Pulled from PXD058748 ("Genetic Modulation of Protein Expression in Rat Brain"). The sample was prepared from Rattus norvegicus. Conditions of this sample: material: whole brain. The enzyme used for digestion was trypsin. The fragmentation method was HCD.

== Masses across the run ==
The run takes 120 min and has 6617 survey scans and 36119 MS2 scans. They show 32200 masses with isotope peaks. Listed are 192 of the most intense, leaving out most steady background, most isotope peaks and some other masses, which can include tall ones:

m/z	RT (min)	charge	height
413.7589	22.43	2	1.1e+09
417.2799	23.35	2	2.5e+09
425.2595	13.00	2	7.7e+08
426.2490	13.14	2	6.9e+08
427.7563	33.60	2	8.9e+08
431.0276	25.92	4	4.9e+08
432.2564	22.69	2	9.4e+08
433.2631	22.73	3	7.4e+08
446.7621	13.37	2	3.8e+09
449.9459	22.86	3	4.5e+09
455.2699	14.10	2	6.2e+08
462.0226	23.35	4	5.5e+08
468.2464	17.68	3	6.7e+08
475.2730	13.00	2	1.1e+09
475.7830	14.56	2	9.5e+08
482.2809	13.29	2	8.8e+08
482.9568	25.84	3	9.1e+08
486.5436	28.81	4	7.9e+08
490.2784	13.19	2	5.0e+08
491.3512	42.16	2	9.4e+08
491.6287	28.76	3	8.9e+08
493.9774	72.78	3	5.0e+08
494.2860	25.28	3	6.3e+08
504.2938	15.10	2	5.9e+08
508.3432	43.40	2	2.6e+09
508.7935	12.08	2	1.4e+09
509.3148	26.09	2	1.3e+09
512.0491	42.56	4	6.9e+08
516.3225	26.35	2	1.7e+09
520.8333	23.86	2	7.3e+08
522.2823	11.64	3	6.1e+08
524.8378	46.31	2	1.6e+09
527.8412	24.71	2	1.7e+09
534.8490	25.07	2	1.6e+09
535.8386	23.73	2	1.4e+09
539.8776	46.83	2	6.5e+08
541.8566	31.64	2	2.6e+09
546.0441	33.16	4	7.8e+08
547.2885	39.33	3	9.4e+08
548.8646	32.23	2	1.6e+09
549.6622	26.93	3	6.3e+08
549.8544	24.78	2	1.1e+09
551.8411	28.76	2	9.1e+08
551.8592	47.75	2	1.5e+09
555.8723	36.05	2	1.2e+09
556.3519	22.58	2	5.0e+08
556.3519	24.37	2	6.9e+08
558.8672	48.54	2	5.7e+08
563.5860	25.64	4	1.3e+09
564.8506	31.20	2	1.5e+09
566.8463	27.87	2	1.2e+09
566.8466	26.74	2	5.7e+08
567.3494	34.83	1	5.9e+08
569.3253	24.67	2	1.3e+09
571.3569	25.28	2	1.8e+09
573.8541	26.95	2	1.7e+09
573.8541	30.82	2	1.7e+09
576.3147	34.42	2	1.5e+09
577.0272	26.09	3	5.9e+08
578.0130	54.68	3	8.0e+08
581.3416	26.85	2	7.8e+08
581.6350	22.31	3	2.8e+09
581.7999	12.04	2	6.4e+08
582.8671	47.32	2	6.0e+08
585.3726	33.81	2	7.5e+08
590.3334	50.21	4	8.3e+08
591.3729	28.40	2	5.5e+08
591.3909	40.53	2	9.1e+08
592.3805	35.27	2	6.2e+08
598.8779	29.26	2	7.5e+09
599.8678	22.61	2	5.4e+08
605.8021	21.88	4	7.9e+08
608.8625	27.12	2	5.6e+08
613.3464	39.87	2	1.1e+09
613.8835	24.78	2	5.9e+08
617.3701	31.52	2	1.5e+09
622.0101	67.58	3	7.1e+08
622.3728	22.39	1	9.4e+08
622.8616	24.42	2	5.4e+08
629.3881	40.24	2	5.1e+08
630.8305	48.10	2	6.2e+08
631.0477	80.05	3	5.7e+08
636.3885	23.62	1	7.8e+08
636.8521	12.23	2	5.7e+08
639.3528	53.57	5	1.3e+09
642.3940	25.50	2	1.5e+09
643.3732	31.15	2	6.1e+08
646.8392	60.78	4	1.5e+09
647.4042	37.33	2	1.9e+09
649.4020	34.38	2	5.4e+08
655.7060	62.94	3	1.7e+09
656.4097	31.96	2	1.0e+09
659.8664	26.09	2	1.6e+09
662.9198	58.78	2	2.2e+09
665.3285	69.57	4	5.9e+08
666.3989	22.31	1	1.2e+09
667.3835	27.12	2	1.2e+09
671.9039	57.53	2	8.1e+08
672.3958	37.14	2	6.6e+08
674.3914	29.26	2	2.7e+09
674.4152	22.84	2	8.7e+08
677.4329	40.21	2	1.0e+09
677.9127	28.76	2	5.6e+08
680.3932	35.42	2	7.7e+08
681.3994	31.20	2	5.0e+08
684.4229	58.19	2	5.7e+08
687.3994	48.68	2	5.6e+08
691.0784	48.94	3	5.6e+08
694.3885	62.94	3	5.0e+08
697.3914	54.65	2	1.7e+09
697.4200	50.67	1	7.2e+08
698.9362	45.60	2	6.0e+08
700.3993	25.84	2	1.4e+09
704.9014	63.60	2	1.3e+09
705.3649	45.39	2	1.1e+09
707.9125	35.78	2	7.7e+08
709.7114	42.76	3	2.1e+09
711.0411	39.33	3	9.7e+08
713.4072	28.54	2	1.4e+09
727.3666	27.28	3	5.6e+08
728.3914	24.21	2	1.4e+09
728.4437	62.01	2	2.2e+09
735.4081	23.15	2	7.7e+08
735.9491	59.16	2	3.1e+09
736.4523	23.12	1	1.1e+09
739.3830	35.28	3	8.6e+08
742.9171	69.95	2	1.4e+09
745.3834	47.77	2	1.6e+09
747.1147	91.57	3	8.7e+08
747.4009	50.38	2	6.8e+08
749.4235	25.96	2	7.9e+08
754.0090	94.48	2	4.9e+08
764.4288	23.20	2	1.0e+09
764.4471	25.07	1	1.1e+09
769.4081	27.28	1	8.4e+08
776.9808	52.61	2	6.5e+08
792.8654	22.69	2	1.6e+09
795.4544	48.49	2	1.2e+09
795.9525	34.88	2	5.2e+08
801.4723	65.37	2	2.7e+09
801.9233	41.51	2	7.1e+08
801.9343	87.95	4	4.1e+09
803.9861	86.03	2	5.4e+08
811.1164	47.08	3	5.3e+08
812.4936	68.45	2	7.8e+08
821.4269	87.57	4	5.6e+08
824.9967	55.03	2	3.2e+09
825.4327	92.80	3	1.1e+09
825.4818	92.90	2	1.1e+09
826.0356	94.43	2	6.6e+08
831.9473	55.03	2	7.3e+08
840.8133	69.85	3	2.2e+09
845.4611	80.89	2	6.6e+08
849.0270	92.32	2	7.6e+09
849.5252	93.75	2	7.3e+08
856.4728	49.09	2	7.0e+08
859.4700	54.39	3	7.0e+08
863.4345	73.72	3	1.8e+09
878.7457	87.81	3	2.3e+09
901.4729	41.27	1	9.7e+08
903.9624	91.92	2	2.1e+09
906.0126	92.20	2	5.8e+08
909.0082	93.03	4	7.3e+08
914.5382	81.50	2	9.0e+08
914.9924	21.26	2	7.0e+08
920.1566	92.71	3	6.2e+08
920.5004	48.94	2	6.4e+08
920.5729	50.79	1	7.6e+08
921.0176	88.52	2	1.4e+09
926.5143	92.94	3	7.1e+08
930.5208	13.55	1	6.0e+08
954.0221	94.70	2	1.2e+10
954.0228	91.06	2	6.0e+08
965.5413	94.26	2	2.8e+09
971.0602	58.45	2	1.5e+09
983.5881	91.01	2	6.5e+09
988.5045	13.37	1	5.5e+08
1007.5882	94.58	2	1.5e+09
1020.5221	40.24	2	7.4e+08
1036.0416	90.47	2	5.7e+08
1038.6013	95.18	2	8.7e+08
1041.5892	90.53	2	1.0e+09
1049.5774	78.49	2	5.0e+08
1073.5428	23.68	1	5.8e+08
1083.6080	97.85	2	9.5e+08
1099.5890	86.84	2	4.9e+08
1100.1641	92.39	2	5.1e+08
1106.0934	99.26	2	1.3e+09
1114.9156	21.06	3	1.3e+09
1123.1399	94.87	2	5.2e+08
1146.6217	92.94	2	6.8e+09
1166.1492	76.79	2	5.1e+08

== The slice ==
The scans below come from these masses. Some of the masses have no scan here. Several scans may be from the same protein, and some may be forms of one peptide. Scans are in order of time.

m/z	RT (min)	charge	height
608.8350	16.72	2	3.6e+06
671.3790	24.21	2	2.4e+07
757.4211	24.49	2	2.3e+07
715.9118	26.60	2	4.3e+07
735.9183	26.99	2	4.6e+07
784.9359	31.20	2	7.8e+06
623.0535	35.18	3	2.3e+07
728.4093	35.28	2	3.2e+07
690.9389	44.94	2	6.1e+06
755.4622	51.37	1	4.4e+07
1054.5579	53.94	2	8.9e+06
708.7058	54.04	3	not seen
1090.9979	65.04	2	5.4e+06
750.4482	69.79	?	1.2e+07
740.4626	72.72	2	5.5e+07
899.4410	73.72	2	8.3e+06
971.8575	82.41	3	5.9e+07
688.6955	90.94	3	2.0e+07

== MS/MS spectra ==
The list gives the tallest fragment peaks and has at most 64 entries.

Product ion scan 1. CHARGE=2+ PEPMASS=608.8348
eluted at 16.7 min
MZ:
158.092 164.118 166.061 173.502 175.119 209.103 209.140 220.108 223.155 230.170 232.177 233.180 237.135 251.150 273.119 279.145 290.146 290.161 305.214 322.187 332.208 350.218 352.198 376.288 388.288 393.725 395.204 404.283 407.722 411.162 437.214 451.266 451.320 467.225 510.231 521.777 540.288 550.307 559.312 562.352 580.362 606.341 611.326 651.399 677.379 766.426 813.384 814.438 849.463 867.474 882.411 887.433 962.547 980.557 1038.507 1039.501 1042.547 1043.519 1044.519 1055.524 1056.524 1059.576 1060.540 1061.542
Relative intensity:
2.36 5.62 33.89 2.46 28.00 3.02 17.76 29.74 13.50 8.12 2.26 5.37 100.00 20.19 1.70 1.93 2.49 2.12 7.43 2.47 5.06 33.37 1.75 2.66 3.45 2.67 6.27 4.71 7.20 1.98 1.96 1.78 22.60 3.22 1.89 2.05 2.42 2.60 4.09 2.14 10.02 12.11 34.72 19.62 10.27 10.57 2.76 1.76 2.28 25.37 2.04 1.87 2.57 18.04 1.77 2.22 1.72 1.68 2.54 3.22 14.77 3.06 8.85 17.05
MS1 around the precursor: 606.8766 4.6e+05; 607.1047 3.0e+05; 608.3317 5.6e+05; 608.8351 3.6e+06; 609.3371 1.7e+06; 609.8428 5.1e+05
Peptide: [+304.2071]-VSDAHLDR - 99%
Source protein: Histidine-rich glycoprotein (Hrg, Q99PS8)
Fragment ions: y1 at 175.119 | y2 at 290.146 | y4 at 540.288 | y5 at 611.326 | y7 at 813.384 | b1 at 404.283 | b3 at 606.341 | b4 at 677.379 | b5 at 814.438 | b5++ at 407.722 | b7 at 1042.547 | b7++ at 521.777 | y1-NH3 at 158.092 | y2-NH3 at 273.119 | a1 at 376.288 | tag ion at 305.214

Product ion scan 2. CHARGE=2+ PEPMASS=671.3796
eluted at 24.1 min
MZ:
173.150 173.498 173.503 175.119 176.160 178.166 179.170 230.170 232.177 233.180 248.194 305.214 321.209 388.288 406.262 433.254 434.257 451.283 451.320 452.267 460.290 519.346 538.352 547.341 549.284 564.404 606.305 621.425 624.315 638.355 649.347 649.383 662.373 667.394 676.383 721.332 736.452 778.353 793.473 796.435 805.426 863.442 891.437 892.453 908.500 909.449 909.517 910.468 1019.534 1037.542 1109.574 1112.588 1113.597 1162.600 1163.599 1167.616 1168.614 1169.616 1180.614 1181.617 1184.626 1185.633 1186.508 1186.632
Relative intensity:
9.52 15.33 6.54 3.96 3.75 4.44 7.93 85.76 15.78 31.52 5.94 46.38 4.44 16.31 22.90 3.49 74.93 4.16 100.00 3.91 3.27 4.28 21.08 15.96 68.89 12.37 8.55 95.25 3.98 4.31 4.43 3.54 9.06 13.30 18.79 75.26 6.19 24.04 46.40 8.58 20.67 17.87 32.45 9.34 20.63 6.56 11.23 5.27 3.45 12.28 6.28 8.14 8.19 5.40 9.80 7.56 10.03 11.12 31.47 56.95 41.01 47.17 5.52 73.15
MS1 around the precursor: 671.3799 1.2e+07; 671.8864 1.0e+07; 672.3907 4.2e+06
Peptide: [+304.2071]-EDGDGLK[+304.2071] - 99%
Source protein: Tomoregulin-1 (Tmeff1, Q9QYV1)
Fragment ions: y1 at 451.320 | y2 at 564.404 | y3 at 621.425 | y4 at 736.452 | y5 at 793.473 | y6 at 908.500 | b1 at 434.257 | b2 at 549.284 | b3 at 606.305 | b4 at 721.332 | b5 at 778.353 | b6 at 891.437 | a1 at 406.262 | a6 at 863.442 | prec-H2O++ at 662.373 | tag ion at 305.214

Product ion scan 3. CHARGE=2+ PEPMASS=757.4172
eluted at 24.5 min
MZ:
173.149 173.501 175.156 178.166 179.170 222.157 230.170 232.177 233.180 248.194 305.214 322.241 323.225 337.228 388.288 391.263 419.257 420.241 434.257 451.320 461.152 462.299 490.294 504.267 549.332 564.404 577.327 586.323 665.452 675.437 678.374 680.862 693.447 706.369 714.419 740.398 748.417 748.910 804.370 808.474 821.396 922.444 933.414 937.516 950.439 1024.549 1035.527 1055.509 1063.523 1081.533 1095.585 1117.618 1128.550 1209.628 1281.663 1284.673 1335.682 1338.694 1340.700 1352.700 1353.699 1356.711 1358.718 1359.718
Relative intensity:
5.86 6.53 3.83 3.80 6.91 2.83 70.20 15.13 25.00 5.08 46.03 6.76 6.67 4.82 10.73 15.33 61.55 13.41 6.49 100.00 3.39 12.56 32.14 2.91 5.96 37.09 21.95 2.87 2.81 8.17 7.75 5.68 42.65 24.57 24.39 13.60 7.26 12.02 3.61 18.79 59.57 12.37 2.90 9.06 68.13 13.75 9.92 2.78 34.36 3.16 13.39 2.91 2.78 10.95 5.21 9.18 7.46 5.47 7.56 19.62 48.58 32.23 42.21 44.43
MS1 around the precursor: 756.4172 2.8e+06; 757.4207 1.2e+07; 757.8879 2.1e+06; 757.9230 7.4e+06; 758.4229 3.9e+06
Peptide: [+304.2071]-NASEDEIK[+304.2071] - 99%
Source protein: DnaJ homolog subfamily C member 7 (Dnajc7, A0A0G2K435)
Fragment ions: y1 at 451.320 | y2 at 564.404 | y3 at 693.447 | y4 at 808.474 | y5 at 937.516 | y6 at 1024.549 | y7 at 1095.585 | b1 at 419.257 | b2 at 490.294 | b3 at 577.327 | b4 at 706.369 | b5 at 821.396 | b6 at 950.439 | b7 at 1063.523 | y3-H2O at 675.437 | y6-NH3++ at 504.267 | b5-NH3 at 804.370 | b6-NH3 at 933.414 | a1 at 391.263 | a2 at 462.299 | a3 at 549.332 | a4 at 678.374 | a6 at 922.444 | a7 at 1035.527 | prec-H2O++ at 748.417 | prec-NH3++ at 748.910 | internal SEDE at 461.152 | tag ion at 305.214

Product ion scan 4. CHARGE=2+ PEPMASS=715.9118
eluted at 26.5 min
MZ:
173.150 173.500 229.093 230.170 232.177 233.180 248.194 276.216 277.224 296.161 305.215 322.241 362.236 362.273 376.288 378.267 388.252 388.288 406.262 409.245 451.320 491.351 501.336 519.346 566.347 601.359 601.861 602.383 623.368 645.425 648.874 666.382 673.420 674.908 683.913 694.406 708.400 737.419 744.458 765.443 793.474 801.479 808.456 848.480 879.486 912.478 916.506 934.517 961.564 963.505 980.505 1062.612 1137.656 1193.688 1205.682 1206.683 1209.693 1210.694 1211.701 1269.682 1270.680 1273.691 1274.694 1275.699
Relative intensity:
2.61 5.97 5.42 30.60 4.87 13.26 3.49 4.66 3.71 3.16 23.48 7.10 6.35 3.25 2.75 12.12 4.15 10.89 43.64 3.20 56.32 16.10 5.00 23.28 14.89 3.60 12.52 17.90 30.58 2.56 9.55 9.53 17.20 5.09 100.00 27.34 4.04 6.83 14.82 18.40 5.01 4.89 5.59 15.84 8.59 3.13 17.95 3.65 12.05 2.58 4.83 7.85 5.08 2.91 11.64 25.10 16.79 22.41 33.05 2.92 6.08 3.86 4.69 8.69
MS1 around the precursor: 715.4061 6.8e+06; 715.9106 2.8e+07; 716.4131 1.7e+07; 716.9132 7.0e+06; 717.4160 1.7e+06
Peptide: [+304.2071]-TLM[+15.9949]AAGDK[+304.2071] - 99%
Source protein: Parvalbumin alpha (Pvalb, P02625)
Fragment ions: y1 at 451.320 | y2 at 566.347 | y3 at 623.368 | y4 at 694.406 | y5 at 765.443 | y6 at 912.478 | b1 at 406.262 | b2 at 519.346 | b3 at 666.382 | b4 at 737.419 | b5 at 808.456 | b7 at 980.505 | y6-CH4SO at 848.480 | y7-CH4SO at 961.564 | b2-H2O at 501.336 | b3-CH4SO at 602.383 | b4-CH4SO at 673.420 | b5-CH4SO at 744.458 | b6-CH4SO at 801.479 | b7-CH4SO at 916.506 | a1 at 378.267 | a2 at 491.351 | prec-CH4SO++ at 683.913 | tag ion at 305.215

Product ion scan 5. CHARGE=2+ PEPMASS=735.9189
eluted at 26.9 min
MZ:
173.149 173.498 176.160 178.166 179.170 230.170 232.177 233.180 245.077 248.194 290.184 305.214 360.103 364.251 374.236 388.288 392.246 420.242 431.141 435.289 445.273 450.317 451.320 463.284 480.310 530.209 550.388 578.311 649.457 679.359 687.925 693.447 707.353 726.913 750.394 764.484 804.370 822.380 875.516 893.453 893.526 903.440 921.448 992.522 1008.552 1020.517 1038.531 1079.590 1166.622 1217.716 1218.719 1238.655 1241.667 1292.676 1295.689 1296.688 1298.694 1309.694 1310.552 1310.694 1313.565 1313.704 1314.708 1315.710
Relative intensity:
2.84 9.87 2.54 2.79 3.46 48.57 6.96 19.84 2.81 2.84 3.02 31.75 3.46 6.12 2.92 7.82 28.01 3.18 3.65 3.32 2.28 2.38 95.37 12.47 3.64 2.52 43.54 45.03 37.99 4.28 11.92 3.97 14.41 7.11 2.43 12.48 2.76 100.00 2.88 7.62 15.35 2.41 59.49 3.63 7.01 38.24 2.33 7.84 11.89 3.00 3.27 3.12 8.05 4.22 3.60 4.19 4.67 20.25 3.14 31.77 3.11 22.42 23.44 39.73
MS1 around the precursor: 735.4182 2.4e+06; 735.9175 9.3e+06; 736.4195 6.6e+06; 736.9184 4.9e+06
Peptide: [+304.2071]-SADEDVVK[+304.2071] - 99%
Source protein: Transmembrane protein 132B (Tmem132b, A0A0G2K3D9)
Fragment ions: y1 at 451.320 | y2 at 550.388 | y3 at 649.457 | y4 at 764.484 | y5 at 893.526 | y6 at 1008.552 | y7 at 1079.590 | b1 at 392.246 | b2 at 463.284 | b3 at 578.311 | b4 at 707.353 | b5 at 822.380 | b6 at 921.448 | b7 at 1020.517 | y4-NH3++ at 374.236 | y5-H2O at 875.516 | b2-H2O at 445.273 | b5-H2O at 804.370 | b6-H2O at 903.440 | a1 at 364.251 | a2 at 435.289 | a4 at 679.359 | a6 at 893.453 | a7 at 992.522 | prec-H2O++ at 726.913 | internal DE at 245.077 | internal DED at 360.103 | internal ADED at 431.141 | tag ion at 305.214

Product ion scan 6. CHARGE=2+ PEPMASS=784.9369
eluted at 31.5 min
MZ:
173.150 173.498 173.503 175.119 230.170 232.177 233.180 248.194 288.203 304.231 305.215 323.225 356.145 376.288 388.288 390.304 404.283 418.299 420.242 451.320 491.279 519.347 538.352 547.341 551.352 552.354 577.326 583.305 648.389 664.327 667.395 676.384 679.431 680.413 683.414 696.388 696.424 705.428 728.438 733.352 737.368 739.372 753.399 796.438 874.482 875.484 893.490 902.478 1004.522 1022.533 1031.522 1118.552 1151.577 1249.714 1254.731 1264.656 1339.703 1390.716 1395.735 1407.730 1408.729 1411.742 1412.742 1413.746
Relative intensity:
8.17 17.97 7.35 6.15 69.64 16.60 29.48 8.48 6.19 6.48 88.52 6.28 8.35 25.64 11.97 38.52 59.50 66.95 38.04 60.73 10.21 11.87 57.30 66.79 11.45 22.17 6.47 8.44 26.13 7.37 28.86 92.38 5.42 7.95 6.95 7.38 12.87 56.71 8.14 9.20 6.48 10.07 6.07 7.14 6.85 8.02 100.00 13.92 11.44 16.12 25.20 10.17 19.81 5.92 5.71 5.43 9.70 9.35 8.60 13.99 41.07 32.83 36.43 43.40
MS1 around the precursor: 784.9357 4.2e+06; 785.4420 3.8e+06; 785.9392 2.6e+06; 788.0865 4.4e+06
Peptide: [+304.2071]-LEEPEESK[+304.2071] - 99%
Source protein: Eukaryotic translation initiation factor 3 subunit J (Eif3j, A0JPM9)
Fragment ions: y1 at 451.320 | y2 at 538.352 | y3 at 667.395 | y4 at 796.438 | y5 at 893.490 | y6 at 1022.533 | y7 at 1151.577 | b1 at 418.299 | b2 at 547.341 | b3 at 676.384 | b5 at 902.478 | b6 at 1031.522 | b7 at 1118.552 | y5-H2O at 875.484 | y6-H2O at 1004.522 | a1 at 390.304 | a2 at 519.347 | a3 at 648.389 | a5 at 874.482 | internal EEP at 356.145 | tag ion at 305.215

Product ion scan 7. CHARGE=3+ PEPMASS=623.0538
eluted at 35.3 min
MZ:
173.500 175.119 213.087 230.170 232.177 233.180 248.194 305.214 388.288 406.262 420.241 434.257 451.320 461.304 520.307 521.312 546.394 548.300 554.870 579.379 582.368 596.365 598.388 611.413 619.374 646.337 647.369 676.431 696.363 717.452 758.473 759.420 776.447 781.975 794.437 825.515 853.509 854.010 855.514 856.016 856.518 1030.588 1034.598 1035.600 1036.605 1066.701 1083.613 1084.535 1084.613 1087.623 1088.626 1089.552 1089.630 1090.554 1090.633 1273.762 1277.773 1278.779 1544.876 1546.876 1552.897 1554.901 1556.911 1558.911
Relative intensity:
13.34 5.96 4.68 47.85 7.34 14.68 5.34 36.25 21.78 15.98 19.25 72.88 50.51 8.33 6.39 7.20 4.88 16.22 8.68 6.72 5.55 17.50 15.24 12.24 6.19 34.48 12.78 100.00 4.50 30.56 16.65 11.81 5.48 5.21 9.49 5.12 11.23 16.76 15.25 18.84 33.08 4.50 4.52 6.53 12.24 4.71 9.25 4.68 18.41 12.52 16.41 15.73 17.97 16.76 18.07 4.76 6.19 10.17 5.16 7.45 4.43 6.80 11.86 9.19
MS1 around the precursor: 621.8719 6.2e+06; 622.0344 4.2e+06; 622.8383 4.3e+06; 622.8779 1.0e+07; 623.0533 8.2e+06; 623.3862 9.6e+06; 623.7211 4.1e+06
Peptide: [+304.2071]-EPDIK[+304.2071]PQK[+304.2071] - 99%
Source protein: BRO1 domain-containing protein BROX (Brox, Q4V8K5)
Fragment ions: y1 at 451.320 | y2 at 579.379 | y3 at 676.431 | y4++ at 554.870 | y5++ at 611.413 | y7++ at 717.452 | b1 at 434.257 | b3 at 646.337 | b4 at 759.420 | b5++ at 596.365 | a1 at 406.262 | internal PDIK[+304.2071] at 758.473 | tag ion at 305.214

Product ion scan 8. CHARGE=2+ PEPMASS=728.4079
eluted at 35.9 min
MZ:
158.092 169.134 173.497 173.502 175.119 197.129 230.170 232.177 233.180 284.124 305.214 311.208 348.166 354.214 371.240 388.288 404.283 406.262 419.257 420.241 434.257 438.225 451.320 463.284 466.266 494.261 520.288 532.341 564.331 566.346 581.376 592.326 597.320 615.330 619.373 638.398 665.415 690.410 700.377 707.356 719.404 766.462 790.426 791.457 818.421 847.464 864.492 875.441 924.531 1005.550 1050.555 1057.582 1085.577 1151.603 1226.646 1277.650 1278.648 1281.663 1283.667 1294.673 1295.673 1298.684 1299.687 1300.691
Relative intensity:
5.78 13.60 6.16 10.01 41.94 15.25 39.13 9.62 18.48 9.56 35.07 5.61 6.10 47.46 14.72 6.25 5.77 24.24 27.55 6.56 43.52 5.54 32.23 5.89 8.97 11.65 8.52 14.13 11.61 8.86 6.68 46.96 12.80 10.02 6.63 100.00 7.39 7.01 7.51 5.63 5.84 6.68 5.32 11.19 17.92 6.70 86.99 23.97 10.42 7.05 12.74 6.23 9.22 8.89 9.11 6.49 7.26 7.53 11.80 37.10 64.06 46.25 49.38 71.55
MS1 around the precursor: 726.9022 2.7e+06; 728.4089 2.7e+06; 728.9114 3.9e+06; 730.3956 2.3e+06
Peptide: [+304.2071]-TGEPEGPLPVR - 99%
Source protein: Centrosomal protein 170B (Cep170b, D4A1G8)
Fragment ions: y1 at 175.119 | y3 at 371.240 | y5 at 581.376 | y6 at 638.398 | y8 at 864.492 | y10 at 1050.555 | b1 at 406.262 | b2 at 463.284 | b3 at 592.326 | b5 at 818.421 | b6 at 875.441 | b8 at 1085.577 | y1-NH3 at 158.092 | y3-NH3 at 354.214 | y8-NH3 at 847.464 | a3 at 564.331 | a5 at 790.426 | a8 at 1057.582 | prec-H2O++ at 719.404 | internal GEP at 284.124 | internal PEGPL at 494.261 | tag ion at 305.214
Probable co-eluting peptide: [+304.2071]-NISATVDK[+304.2071] (2+), giving y1 at 451.320 | b2 at 532.341 | y2 at 566.346 | b3 at 619.373 | y3 at 665.415 | b4 at 690.410 | y4 at 766.462 | b5 at 791.457 | y6 at 924.531 | b7 at 1005.550

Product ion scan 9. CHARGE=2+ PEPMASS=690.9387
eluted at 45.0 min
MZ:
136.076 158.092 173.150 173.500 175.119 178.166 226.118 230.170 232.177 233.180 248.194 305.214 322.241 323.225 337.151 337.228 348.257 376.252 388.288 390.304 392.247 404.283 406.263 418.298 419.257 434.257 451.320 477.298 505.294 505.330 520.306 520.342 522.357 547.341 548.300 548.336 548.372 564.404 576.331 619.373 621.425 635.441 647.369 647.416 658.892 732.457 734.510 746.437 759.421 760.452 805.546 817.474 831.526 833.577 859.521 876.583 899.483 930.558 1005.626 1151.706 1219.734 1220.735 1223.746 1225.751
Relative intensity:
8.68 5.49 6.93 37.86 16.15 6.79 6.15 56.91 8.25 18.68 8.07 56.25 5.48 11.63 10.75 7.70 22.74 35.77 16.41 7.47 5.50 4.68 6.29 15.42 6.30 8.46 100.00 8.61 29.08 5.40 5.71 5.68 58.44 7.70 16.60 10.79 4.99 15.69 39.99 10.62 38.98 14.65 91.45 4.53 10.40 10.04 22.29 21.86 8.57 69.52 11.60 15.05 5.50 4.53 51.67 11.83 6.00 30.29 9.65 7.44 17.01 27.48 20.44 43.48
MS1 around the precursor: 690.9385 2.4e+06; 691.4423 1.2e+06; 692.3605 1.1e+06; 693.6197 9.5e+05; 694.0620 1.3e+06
Peptide: [+304.2071]-AEAALVAK[+304.2071] - 99%
Source protein: Similar to CLIP-170-related protein (Predicted) (Clip3, A6J9W1)
Fragment ions: y1 at 451.320 | y2 at 522.357 | y3 at 621.425 | y4 at 734.510 | y5 at 805.546 | y6 at 876.583 | y7 at 1005.626 | b1 at 376.252 | b2 at 505.294 | b3 at 576.331 | b4 at 647.369 | b5 at 760.452 | b6 at 859.521 | b7 at 930.558 | y2-NH3 at 505.330 | a1 at 348.257 | a2 at 477.298 | a3 at 548.336 | a4 at 619.373 | a5 at 732.457 | a6 at 831.526 | tag ion at 305.214

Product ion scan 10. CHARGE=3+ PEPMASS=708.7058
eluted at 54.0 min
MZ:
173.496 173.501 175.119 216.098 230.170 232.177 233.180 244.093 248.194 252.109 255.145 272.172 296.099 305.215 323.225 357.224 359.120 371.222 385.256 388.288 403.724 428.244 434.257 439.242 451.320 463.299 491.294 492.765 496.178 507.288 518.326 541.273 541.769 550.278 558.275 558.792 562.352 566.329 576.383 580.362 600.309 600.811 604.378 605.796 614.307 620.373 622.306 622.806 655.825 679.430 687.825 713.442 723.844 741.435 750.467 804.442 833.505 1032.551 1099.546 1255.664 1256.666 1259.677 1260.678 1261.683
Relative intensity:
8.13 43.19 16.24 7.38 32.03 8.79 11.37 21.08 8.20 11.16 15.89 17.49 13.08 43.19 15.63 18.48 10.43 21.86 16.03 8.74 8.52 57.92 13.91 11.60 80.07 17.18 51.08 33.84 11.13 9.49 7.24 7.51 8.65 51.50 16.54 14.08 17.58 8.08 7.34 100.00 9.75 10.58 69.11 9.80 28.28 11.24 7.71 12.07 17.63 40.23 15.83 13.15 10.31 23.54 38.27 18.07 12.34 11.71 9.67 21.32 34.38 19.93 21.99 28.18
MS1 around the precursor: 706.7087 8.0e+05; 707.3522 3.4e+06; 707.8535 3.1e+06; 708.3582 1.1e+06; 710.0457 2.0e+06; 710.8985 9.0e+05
Peptide: [+304.2071]-WLHNEDQM[+15.9949]AVEK[+304.2071] - 99%
Source protein: Transaldolase (Taldo1, Q9EQS0)
Fragment ions: y1 at 451.320 | y2 at 580.362 | y3 at 679.430 | y4 at 750.467 | b1 at 491.294 | b2 at 604.378 | b3 at 741.435 | b3++ at 371.222 | b4++ at 428.244 | b5++ at 492.765 | b6 at 1099.546 | b6++ at 550.278 | b7++ at 614.307 | b8++ at 687.825 | y2-H2O at 562.352 | y5-CH4SO at 833.505 | b6-H2O++ at 541.273 | b6-NH3++ at 541.769 | b7-NH3++ at 605.796 | a1 at 463.299 | a2 at 576.383 | a3 at 713.442 | internal NE-CO at 216.098 | internal NE at 244.093 | internal HN at 252.109 | internal NED at 359.120 | internal HNED at 496.178 | tag ion at 305.215

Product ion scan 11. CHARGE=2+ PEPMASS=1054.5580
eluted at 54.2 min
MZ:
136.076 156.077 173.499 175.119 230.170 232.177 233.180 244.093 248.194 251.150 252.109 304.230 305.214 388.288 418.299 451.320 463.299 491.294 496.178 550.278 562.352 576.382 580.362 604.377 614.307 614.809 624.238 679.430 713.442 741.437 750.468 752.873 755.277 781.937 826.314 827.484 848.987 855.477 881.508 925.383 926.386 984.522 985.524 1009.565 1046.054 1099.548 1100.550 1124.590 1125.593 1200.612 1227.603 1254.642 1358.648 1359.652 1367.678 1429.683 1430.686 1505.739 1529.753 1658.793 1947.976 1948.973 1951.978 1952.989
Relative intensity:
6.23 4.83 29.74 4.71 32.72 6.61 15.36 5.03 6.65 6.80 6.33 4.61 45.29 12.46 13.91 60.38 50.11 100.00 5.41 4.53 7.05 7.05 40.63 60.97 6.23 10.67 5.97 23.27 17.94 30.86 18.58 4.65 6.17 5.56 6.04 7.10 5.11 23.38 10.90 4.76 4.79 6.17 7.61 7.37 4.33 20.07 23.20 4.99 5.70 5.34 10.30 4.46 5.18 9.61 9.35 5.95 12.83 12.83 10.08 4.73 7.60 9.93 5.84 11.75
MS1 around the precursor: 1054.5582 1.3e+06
Compared with scan 10, this peptide measures about 15.99 Da lighter. Shared peaks include that scan's b3, b6, b6++, b7++, y1, y2, y3 and y4.
Peptide: [+304.2071]-WLHNEDQMAVEK[+304.2071] - 99%
Source protein: Transaldolase (Taldo1, Q9EQS0)
Fragment ions: y1 at 451.320 | y2 at 580.362 | y3 at 679.430 | y4 at 750.468 | y5 at 881.508 | y6 at 1009.565 | y7 at 1124.590 | y9 at 1367.678 | y10++ at 752.873 | b1 at 491.294 | b2 at 604.377 | b3 at 741.437 | b4 at 855.477 | b5 at 984.522 | b6 at 1099.548 | b6++ at 550.278 | b7 at 1227.603 | b7++ at 614.307 | b8 at 1358.648 | b9 at 1429.683 | y2-H2O at 562.352 | a1 at 463.299 | a2 at 576.382 | a3 at 713.442 | a4 at 827.484 | internal NE at 244.093 | internal LH at 251.150 | internal HN at 252.109 | internal HNED at 496.178 | tag ion at 305.214 | b5 iso1 at 985.524 | b6 iso1 at 1100.550 | y7 iso1 at 1125.593

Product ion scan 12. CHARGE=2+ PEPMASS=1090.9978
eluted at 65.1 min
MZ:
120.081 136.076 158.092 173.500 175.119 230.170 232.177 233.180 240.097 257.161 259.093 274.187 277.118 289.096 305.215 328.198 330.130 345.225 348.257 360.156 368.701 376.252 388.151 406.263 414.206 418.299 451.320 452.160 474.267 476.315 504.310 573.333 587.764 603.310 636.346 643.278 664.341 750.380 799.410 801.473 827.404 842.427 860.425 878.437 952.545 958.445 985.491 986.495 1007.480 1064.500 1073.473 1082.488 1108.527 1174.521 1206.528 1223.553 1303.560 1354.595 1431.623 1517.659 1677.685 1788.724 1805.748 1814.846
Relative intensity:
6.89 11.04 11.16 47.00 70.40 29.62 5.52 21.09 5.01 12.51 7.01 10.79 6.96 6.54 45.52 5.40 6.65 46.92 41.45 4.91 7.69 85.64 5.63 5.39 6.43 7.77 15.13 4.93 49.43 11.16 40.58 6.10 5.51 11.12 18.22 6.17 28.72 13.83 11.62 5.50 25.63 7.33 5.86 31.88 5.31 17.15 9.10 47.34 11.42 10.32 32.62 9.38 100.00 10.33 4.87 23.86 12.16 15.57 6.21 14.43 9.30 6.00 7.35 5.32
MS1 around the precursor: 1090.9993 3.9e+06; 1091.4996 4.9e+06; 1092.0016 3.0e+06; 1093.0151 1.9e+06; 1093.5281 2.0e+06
Peptide: [+304.2071]-AQC[+57.0215]YMDTEQFEEAVR - 99%
Source protein: DnaJ homolog subfamily C member 7 (Dnajc7, A0A0G2K435)
Fragment ions: y1 at 175.119 | y2 at 274.187 | y3 at 345.225 | y4 at 474.267 | y5 at 603.310 | y6 at 750.380 | y7 at 878.437 | y8 at 1007.480 | y9 at 1108.527 | y10 at 1223.553 | y11 at 1354.595 | y12 at 1517.659 | y13 at 1677.685 | y14 at 1805.748 | b1 at 376.252 | b2 at 504.310 | b3 at 664.341 | b4 at 827.404 | b5 at 958.445 | b6 at 1073.473 | b7 at 1174.521 | b8 at 1303.560 | b9 at 1431.623 | y1-NH3 at 158.092 | y2-NH3 at 257.161 | y3-NH3 at 328.198 | y7-H2O at 860.425 | y10-NH3 at 1206.528 | y14-NH3 at 1788.724 | a1 at 348.257 | a2 at 476.315 | a3 at 636.346 | a4 at 799.410 | prec-NH3++ at 1082.488 | internal EE at 259.093 | internal FE at 277.118 | internal QC[+57.0215] at 289.096 | internal EEA at 330.130 | internal QC[+57.0215]Y at 452.160 | immonium F at 120.081 | immonium Y at 136.076 | tag ion at 305.215

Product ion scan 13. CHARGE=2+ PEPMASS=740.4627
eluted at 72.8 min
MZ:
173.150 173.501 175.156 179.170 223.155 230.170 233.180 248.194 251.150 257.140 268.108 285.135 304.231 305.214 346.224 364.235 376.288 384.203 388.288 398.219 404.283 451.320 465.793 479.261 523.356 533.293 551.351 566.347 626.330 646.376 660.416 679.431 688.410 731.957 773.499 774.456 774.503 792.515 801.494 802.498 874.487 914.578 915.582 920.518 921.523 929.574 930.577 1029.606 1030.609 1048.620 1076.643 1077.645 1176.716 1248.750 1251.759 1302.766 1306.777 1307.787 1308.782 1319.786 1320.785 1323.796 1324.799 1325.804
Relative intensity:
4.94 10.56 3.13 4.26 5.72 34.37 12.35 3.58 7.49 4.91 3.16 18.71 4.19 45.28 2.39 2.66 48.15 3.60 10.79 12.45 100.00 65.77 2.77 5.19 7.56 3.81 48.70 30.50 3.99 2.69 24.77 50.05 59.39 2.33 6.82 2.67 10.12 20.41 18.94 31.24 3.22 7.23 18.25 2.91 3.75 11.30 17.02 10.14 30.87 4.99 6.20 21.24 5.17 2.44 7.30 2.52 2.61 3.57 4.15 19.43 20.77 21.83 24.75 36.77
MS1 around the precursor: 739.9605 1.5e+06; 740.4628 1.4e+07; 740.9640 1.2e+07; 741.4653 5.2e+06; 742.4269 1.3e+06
Peptide: [+304.2071]-VFHILDK[+304.2071] - 99%
Source protein: Parvalbumin alpha (Pvalb, P02625)
Fragment ions: y1 at 451.320 | y2 at 566.347 | y3 at 679.431 | y4 at 792.515 | y5 at 929.574 | y6 at 1076.643 | b1 at 404.283 | b2 at 551.351 | b3 at 688.410 | b4 at 801.494 | b5 at 914.578 | b6 at 1029.606 | y4-H2O at 774.503 | a1 at 376.288 | a2 at 523.356 | a3 at 660.416 | a4 at 773.499 | internal HI-CO at 223.155 | internal HI at 251.150 | internal FH-CO at 257.140 | internal FH at 285.135 | internal HIL at 364.235 | internal FHI at 398.219 | internal HILD at 479.261 | tag ion at 305.214

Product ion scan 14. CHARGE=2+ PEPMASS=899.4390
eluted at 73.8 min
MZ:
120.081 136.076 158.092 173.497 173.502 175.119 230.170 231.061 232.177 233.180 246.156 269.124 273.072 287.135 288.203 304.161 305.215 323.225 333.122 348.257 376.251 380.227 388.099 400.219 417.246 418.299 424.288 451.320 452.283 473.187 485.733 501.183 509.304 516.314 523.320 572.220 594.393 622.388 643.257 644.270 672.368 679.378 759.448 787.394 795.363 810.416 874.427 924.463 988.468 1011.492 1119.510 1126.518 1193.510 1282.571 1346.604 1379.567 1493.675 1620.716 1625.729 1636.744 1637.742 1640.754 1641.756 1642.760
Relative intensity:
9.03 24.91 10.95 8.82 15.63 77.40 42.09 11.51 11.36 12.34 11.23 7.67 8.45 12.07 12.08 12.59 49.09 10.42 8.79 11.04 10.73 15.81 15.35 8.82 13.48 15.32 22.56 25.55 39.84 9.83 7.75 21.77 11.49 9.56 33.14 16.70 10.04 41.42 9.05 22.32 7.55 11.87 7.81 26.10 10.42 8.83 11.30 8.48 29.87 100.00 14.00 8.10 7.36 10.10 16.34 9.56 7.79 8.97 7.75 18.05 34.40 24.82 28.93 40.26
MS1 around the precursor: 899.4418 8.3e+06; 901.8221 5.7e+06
Peptide: [+304.2071]-FGYDSNMYVLER - 99%
Source protein: Centrosomal protein 170B (Cep170b, D4A1G8)
Fragment ions: y1 at 175.119 | y2 at 304.161 | y3 at 417.246 | y4 at 516.314 | y5 at 679.378 | y6 at 810.416 | y7 at 924.463 | y8 at 1011.492 | y9 at 1126.518 | y11 at 1346.604 | b1 at 452.283 | b2 at 509.304 | b3 at 672.368 | b4 at 787.394 | b5 at 874.427 | b6 at 988.468 | b7 at 1119.510 | b8 at 1282.571 | y1-NH3 at 158.092 | y2-NH3 at 287.135 | y3-NH3 at 400.219 | a1 at 424.288 | internal SNM at 333.122 | immonium F at 120.081 | immonium Y at 136.076 | tag ion at 305.215

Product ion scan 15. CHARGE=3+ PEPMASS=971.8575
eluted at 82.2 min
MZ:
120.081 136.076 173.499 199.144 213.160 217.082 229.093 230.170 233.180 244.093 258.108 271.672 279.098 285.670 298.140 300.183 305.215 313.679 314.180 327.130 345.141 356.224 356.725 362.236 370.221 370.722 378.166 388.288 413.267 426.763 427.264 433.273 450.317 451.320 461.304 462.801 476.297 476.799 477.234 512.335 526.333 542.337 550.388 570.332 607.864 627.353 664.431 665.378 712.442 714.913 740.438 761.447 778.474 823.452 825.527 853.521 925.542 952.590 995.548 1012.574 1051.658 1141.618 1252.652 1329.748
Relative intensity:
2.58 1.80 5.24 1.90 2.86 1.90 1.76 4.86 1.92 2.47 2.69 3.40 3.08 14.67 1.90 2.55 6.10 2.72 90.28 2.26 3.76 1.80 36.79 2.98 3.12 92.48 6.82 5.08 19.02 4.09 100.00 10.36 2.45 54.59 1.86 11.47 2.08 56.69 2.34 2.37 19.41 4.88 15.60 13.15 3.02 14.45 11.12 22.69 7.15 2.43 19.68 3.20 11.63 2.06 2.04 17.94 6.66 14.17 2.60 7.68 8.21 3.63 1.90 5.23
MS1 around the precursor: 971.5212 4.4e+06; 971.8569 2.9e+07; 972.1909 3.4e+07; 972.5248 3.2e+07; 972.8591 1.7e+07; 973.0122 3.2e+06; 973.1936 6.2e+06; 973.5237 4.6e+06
Peptide: [+304.2071]-GAHGIIVVYDVTDQESFNNVK[+304.2071] - 99%
Source protein: Ras-related protein Rab-1A (Rab1A, Q6NYB7)
Fragment ions: y1 at 451.320 | y2 at 550.388 | y3 at 664.431 | y4 at 778.474 | y5 at 925.542 | y6 at 1012.574 | y7 at 1141.618 | b1 at 362.236 | b2 at 433.273 | b3 at 570.332 | b3++ at 285.670 | b4 at 627.353 | b4++ at 314.180 | b5 at 740.438 | b5++ at 370.722 | b6 at 853.521 | b6++ at 427.264 | b7 at 952.590 | b7++ at 476.799 | b8 at 1051.658 | b8++ at 526.333 | b9++ at 607.864 | b10 at 1329.748 | b10++ at 665.378 | b11++ at 714.913 | y4-NH3 at 761.447 | y6-NH3 at 995.548 | y8-NH3 at 1252.652 | a3 at 542.337 | a5 at 712.442 | a6 at 825.527 | internal VV at 199.144 | internal IV at 213.160 | internal TD at 217.082 | internal NN at 229.093 | internal DQ at 244.093 | internal QE at 258.108 | internal YD at 279.098 | internal TDQ-H2O at 327.130 | internal TDQ at 345.141 | internal VYD at 378.166 | internal VVYD at 477.234 | immonium F at 120.081 | immonium Y at 136.076 | tag ion at 305.215

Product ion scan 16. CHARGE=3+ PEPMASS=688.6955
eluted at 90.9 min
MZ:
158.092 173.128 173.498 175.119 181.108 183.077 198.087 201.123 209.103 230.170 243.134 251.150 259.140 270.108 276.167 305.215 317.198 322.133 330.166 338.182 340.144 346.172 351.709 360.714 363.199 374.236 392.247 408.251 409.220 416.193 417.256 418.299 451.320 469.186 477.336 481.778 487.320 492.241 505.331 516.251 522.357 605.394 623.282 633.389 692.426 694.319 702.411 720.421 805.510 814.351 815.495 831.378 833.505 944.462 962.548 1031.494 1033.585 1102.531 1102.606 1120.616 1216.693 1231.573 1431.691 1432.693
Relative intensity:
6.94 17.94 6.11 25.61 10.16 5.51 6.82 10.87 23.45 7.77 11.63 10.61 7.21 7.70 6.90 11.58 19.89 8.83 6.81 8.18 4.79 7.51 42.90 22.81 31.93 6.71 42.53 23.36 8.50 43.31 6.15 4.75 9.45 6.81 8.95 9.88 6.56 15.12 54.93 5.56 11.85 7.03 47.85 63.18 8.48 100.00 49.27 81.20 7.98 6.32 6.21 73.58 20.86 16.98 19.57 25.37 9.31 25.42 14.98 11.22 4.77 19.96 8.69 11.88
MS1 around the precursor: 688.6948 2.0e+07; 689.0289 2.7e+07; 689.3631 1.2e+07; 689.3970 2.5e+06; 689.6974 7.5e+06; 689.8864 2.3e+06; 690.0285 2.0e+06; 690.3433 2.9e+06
Peptide: [+304.2071]-SLQSLEASLHAMESTR - 99%
Source protein: Structural maintenance of chromosomes protein 3 (Smc3, P97690)
Fragment ions: y1 at 175.119 | y2 at 276.167 | y3 at 363.199 | y4 at 492.241 | y5 at 623.282 | y6 at 694.319 | y7 at 831.378 | y7++ at 416.193 | y8 at 944.462 | y9 at 1031.494 | y9++ at 516.251 | y10 at 1102.531 | y11 at 1231.573 | y13 at 1431.691 | b1 at 392.247 | b2 at 505.331 | b3 at 633.389 | b4 at 720.421 | b5 at 833.505 | b6 at 962.548 | b7 at 1033.585 | b8 at 1120.616 | y1-NH3 at 158.092 | y2-NH3 at 259.140 | y3-NH3 at 346.172 | y7-NH3 at 814.351 | b2-H2O at 487.320 | b4-H2O at 702.411 | b5-H2O at 815.495 | b8-H2O at 1102.606 | a2 at 477.336 | a3 at 605.394 | a4 at 692.426 | a5 at 805.510 | internal SL-CO at 173.128 | internal HA-CO at 181.108 | internal SL at 201.123 | internal HA at 209.103 | internal LE at 243.134 | internal LH at 251.150 | internal SLE at 330.166 | internal SLH at 338.182 | internal HAM at 340.144 | internal ASLH at 409.220 | internal HAME at 469.186 | tag ion at 305.215 | y13 iso1 at 1432.693

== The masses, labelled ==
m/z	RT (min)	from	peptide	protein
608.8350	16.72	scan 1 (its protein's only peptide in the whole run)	[+304.2071]-VSDAHLDR	Hrg (rests on one peptide)
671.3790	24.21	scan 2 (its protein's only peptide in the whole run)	[+304.2071]-EDGDGLK[+304.2071]	Tmeff1 (rests on one peptide)
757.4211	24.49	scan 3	[+304.2071]-NASEDEIK[+304.2071]	Dnajc7
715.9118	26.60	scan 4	[+304.2071]-TLM[+15.9949]AAGDK[+304.2071]	Pvalb
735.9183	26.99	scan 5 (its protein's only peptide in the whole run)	[+304.2071]-SADEDVVK[+304.2071]	Tmem132b (rests on one peptide)
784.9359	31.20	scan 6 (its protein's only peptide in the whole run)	[+304.2071]-LEEPEESK[+304.2071]	Eif3j (rests on one peptide)
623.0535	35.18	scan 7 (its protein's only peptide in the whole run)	[+304.2071]-EPDIK[+304.2071]PQK[+304.2071]	Brox (rests on one peptide)
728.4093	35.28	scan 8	[+304.2071]-TGEPEGPLPVR	Cep170b
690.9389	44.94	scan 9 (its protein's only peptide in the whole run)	[+304.2071]-AEAALVAK[+304.2071]	Clip3 (rests on one peptide)
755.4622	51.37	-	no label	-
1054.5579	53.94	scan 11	[+304.2071]-WLHNEDQMAVEK[+304.2071]	Taldo1
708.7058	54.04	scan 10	[+304.2071]-WLHNEDQM[+15.9949]AVEK[+304.2071]	Taldo1
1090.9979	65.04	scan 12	[+304.2071]-AQC[+57.0215]YMDTEQFEEAVR	Dnajc7
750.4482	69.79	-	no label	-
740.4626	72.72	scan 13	[+304.2071]-VFHILDK[+304.2071]	Pvalb
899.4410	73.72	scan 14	[+304.2071]-FGYDSNMYVLER	Cep170b
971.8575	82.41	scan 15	[+304.2071]-GAHGIIVVYDVTDQESFNNVK[+304.2071]	Rab1A
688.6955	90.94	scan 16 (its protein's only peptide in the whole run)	[+304.2071]-SLQSLEASLHAMESTR	Smc3 (rests on one peptide)

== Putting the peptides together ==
- Scans 3 and 12: 2 peptides of DnaJ homolog subfamily C member 7 (Dnajc7, A0A0G2K435). These scans cover residues 420-434 and 476-483 of its 579 residues.
- Scans 4 and 13: 2 peptides of Parvalbumin alpha (Pvalb, P02625). These scans cover residues 47-53 and 85-92 of its 110 residues.
- Scans 8 and 14: 2 peptides of Centrosomal protein 170B (Cep170b, D4A1G8). These scans cover residues 89-100 and 684-694 of its 1575 residues.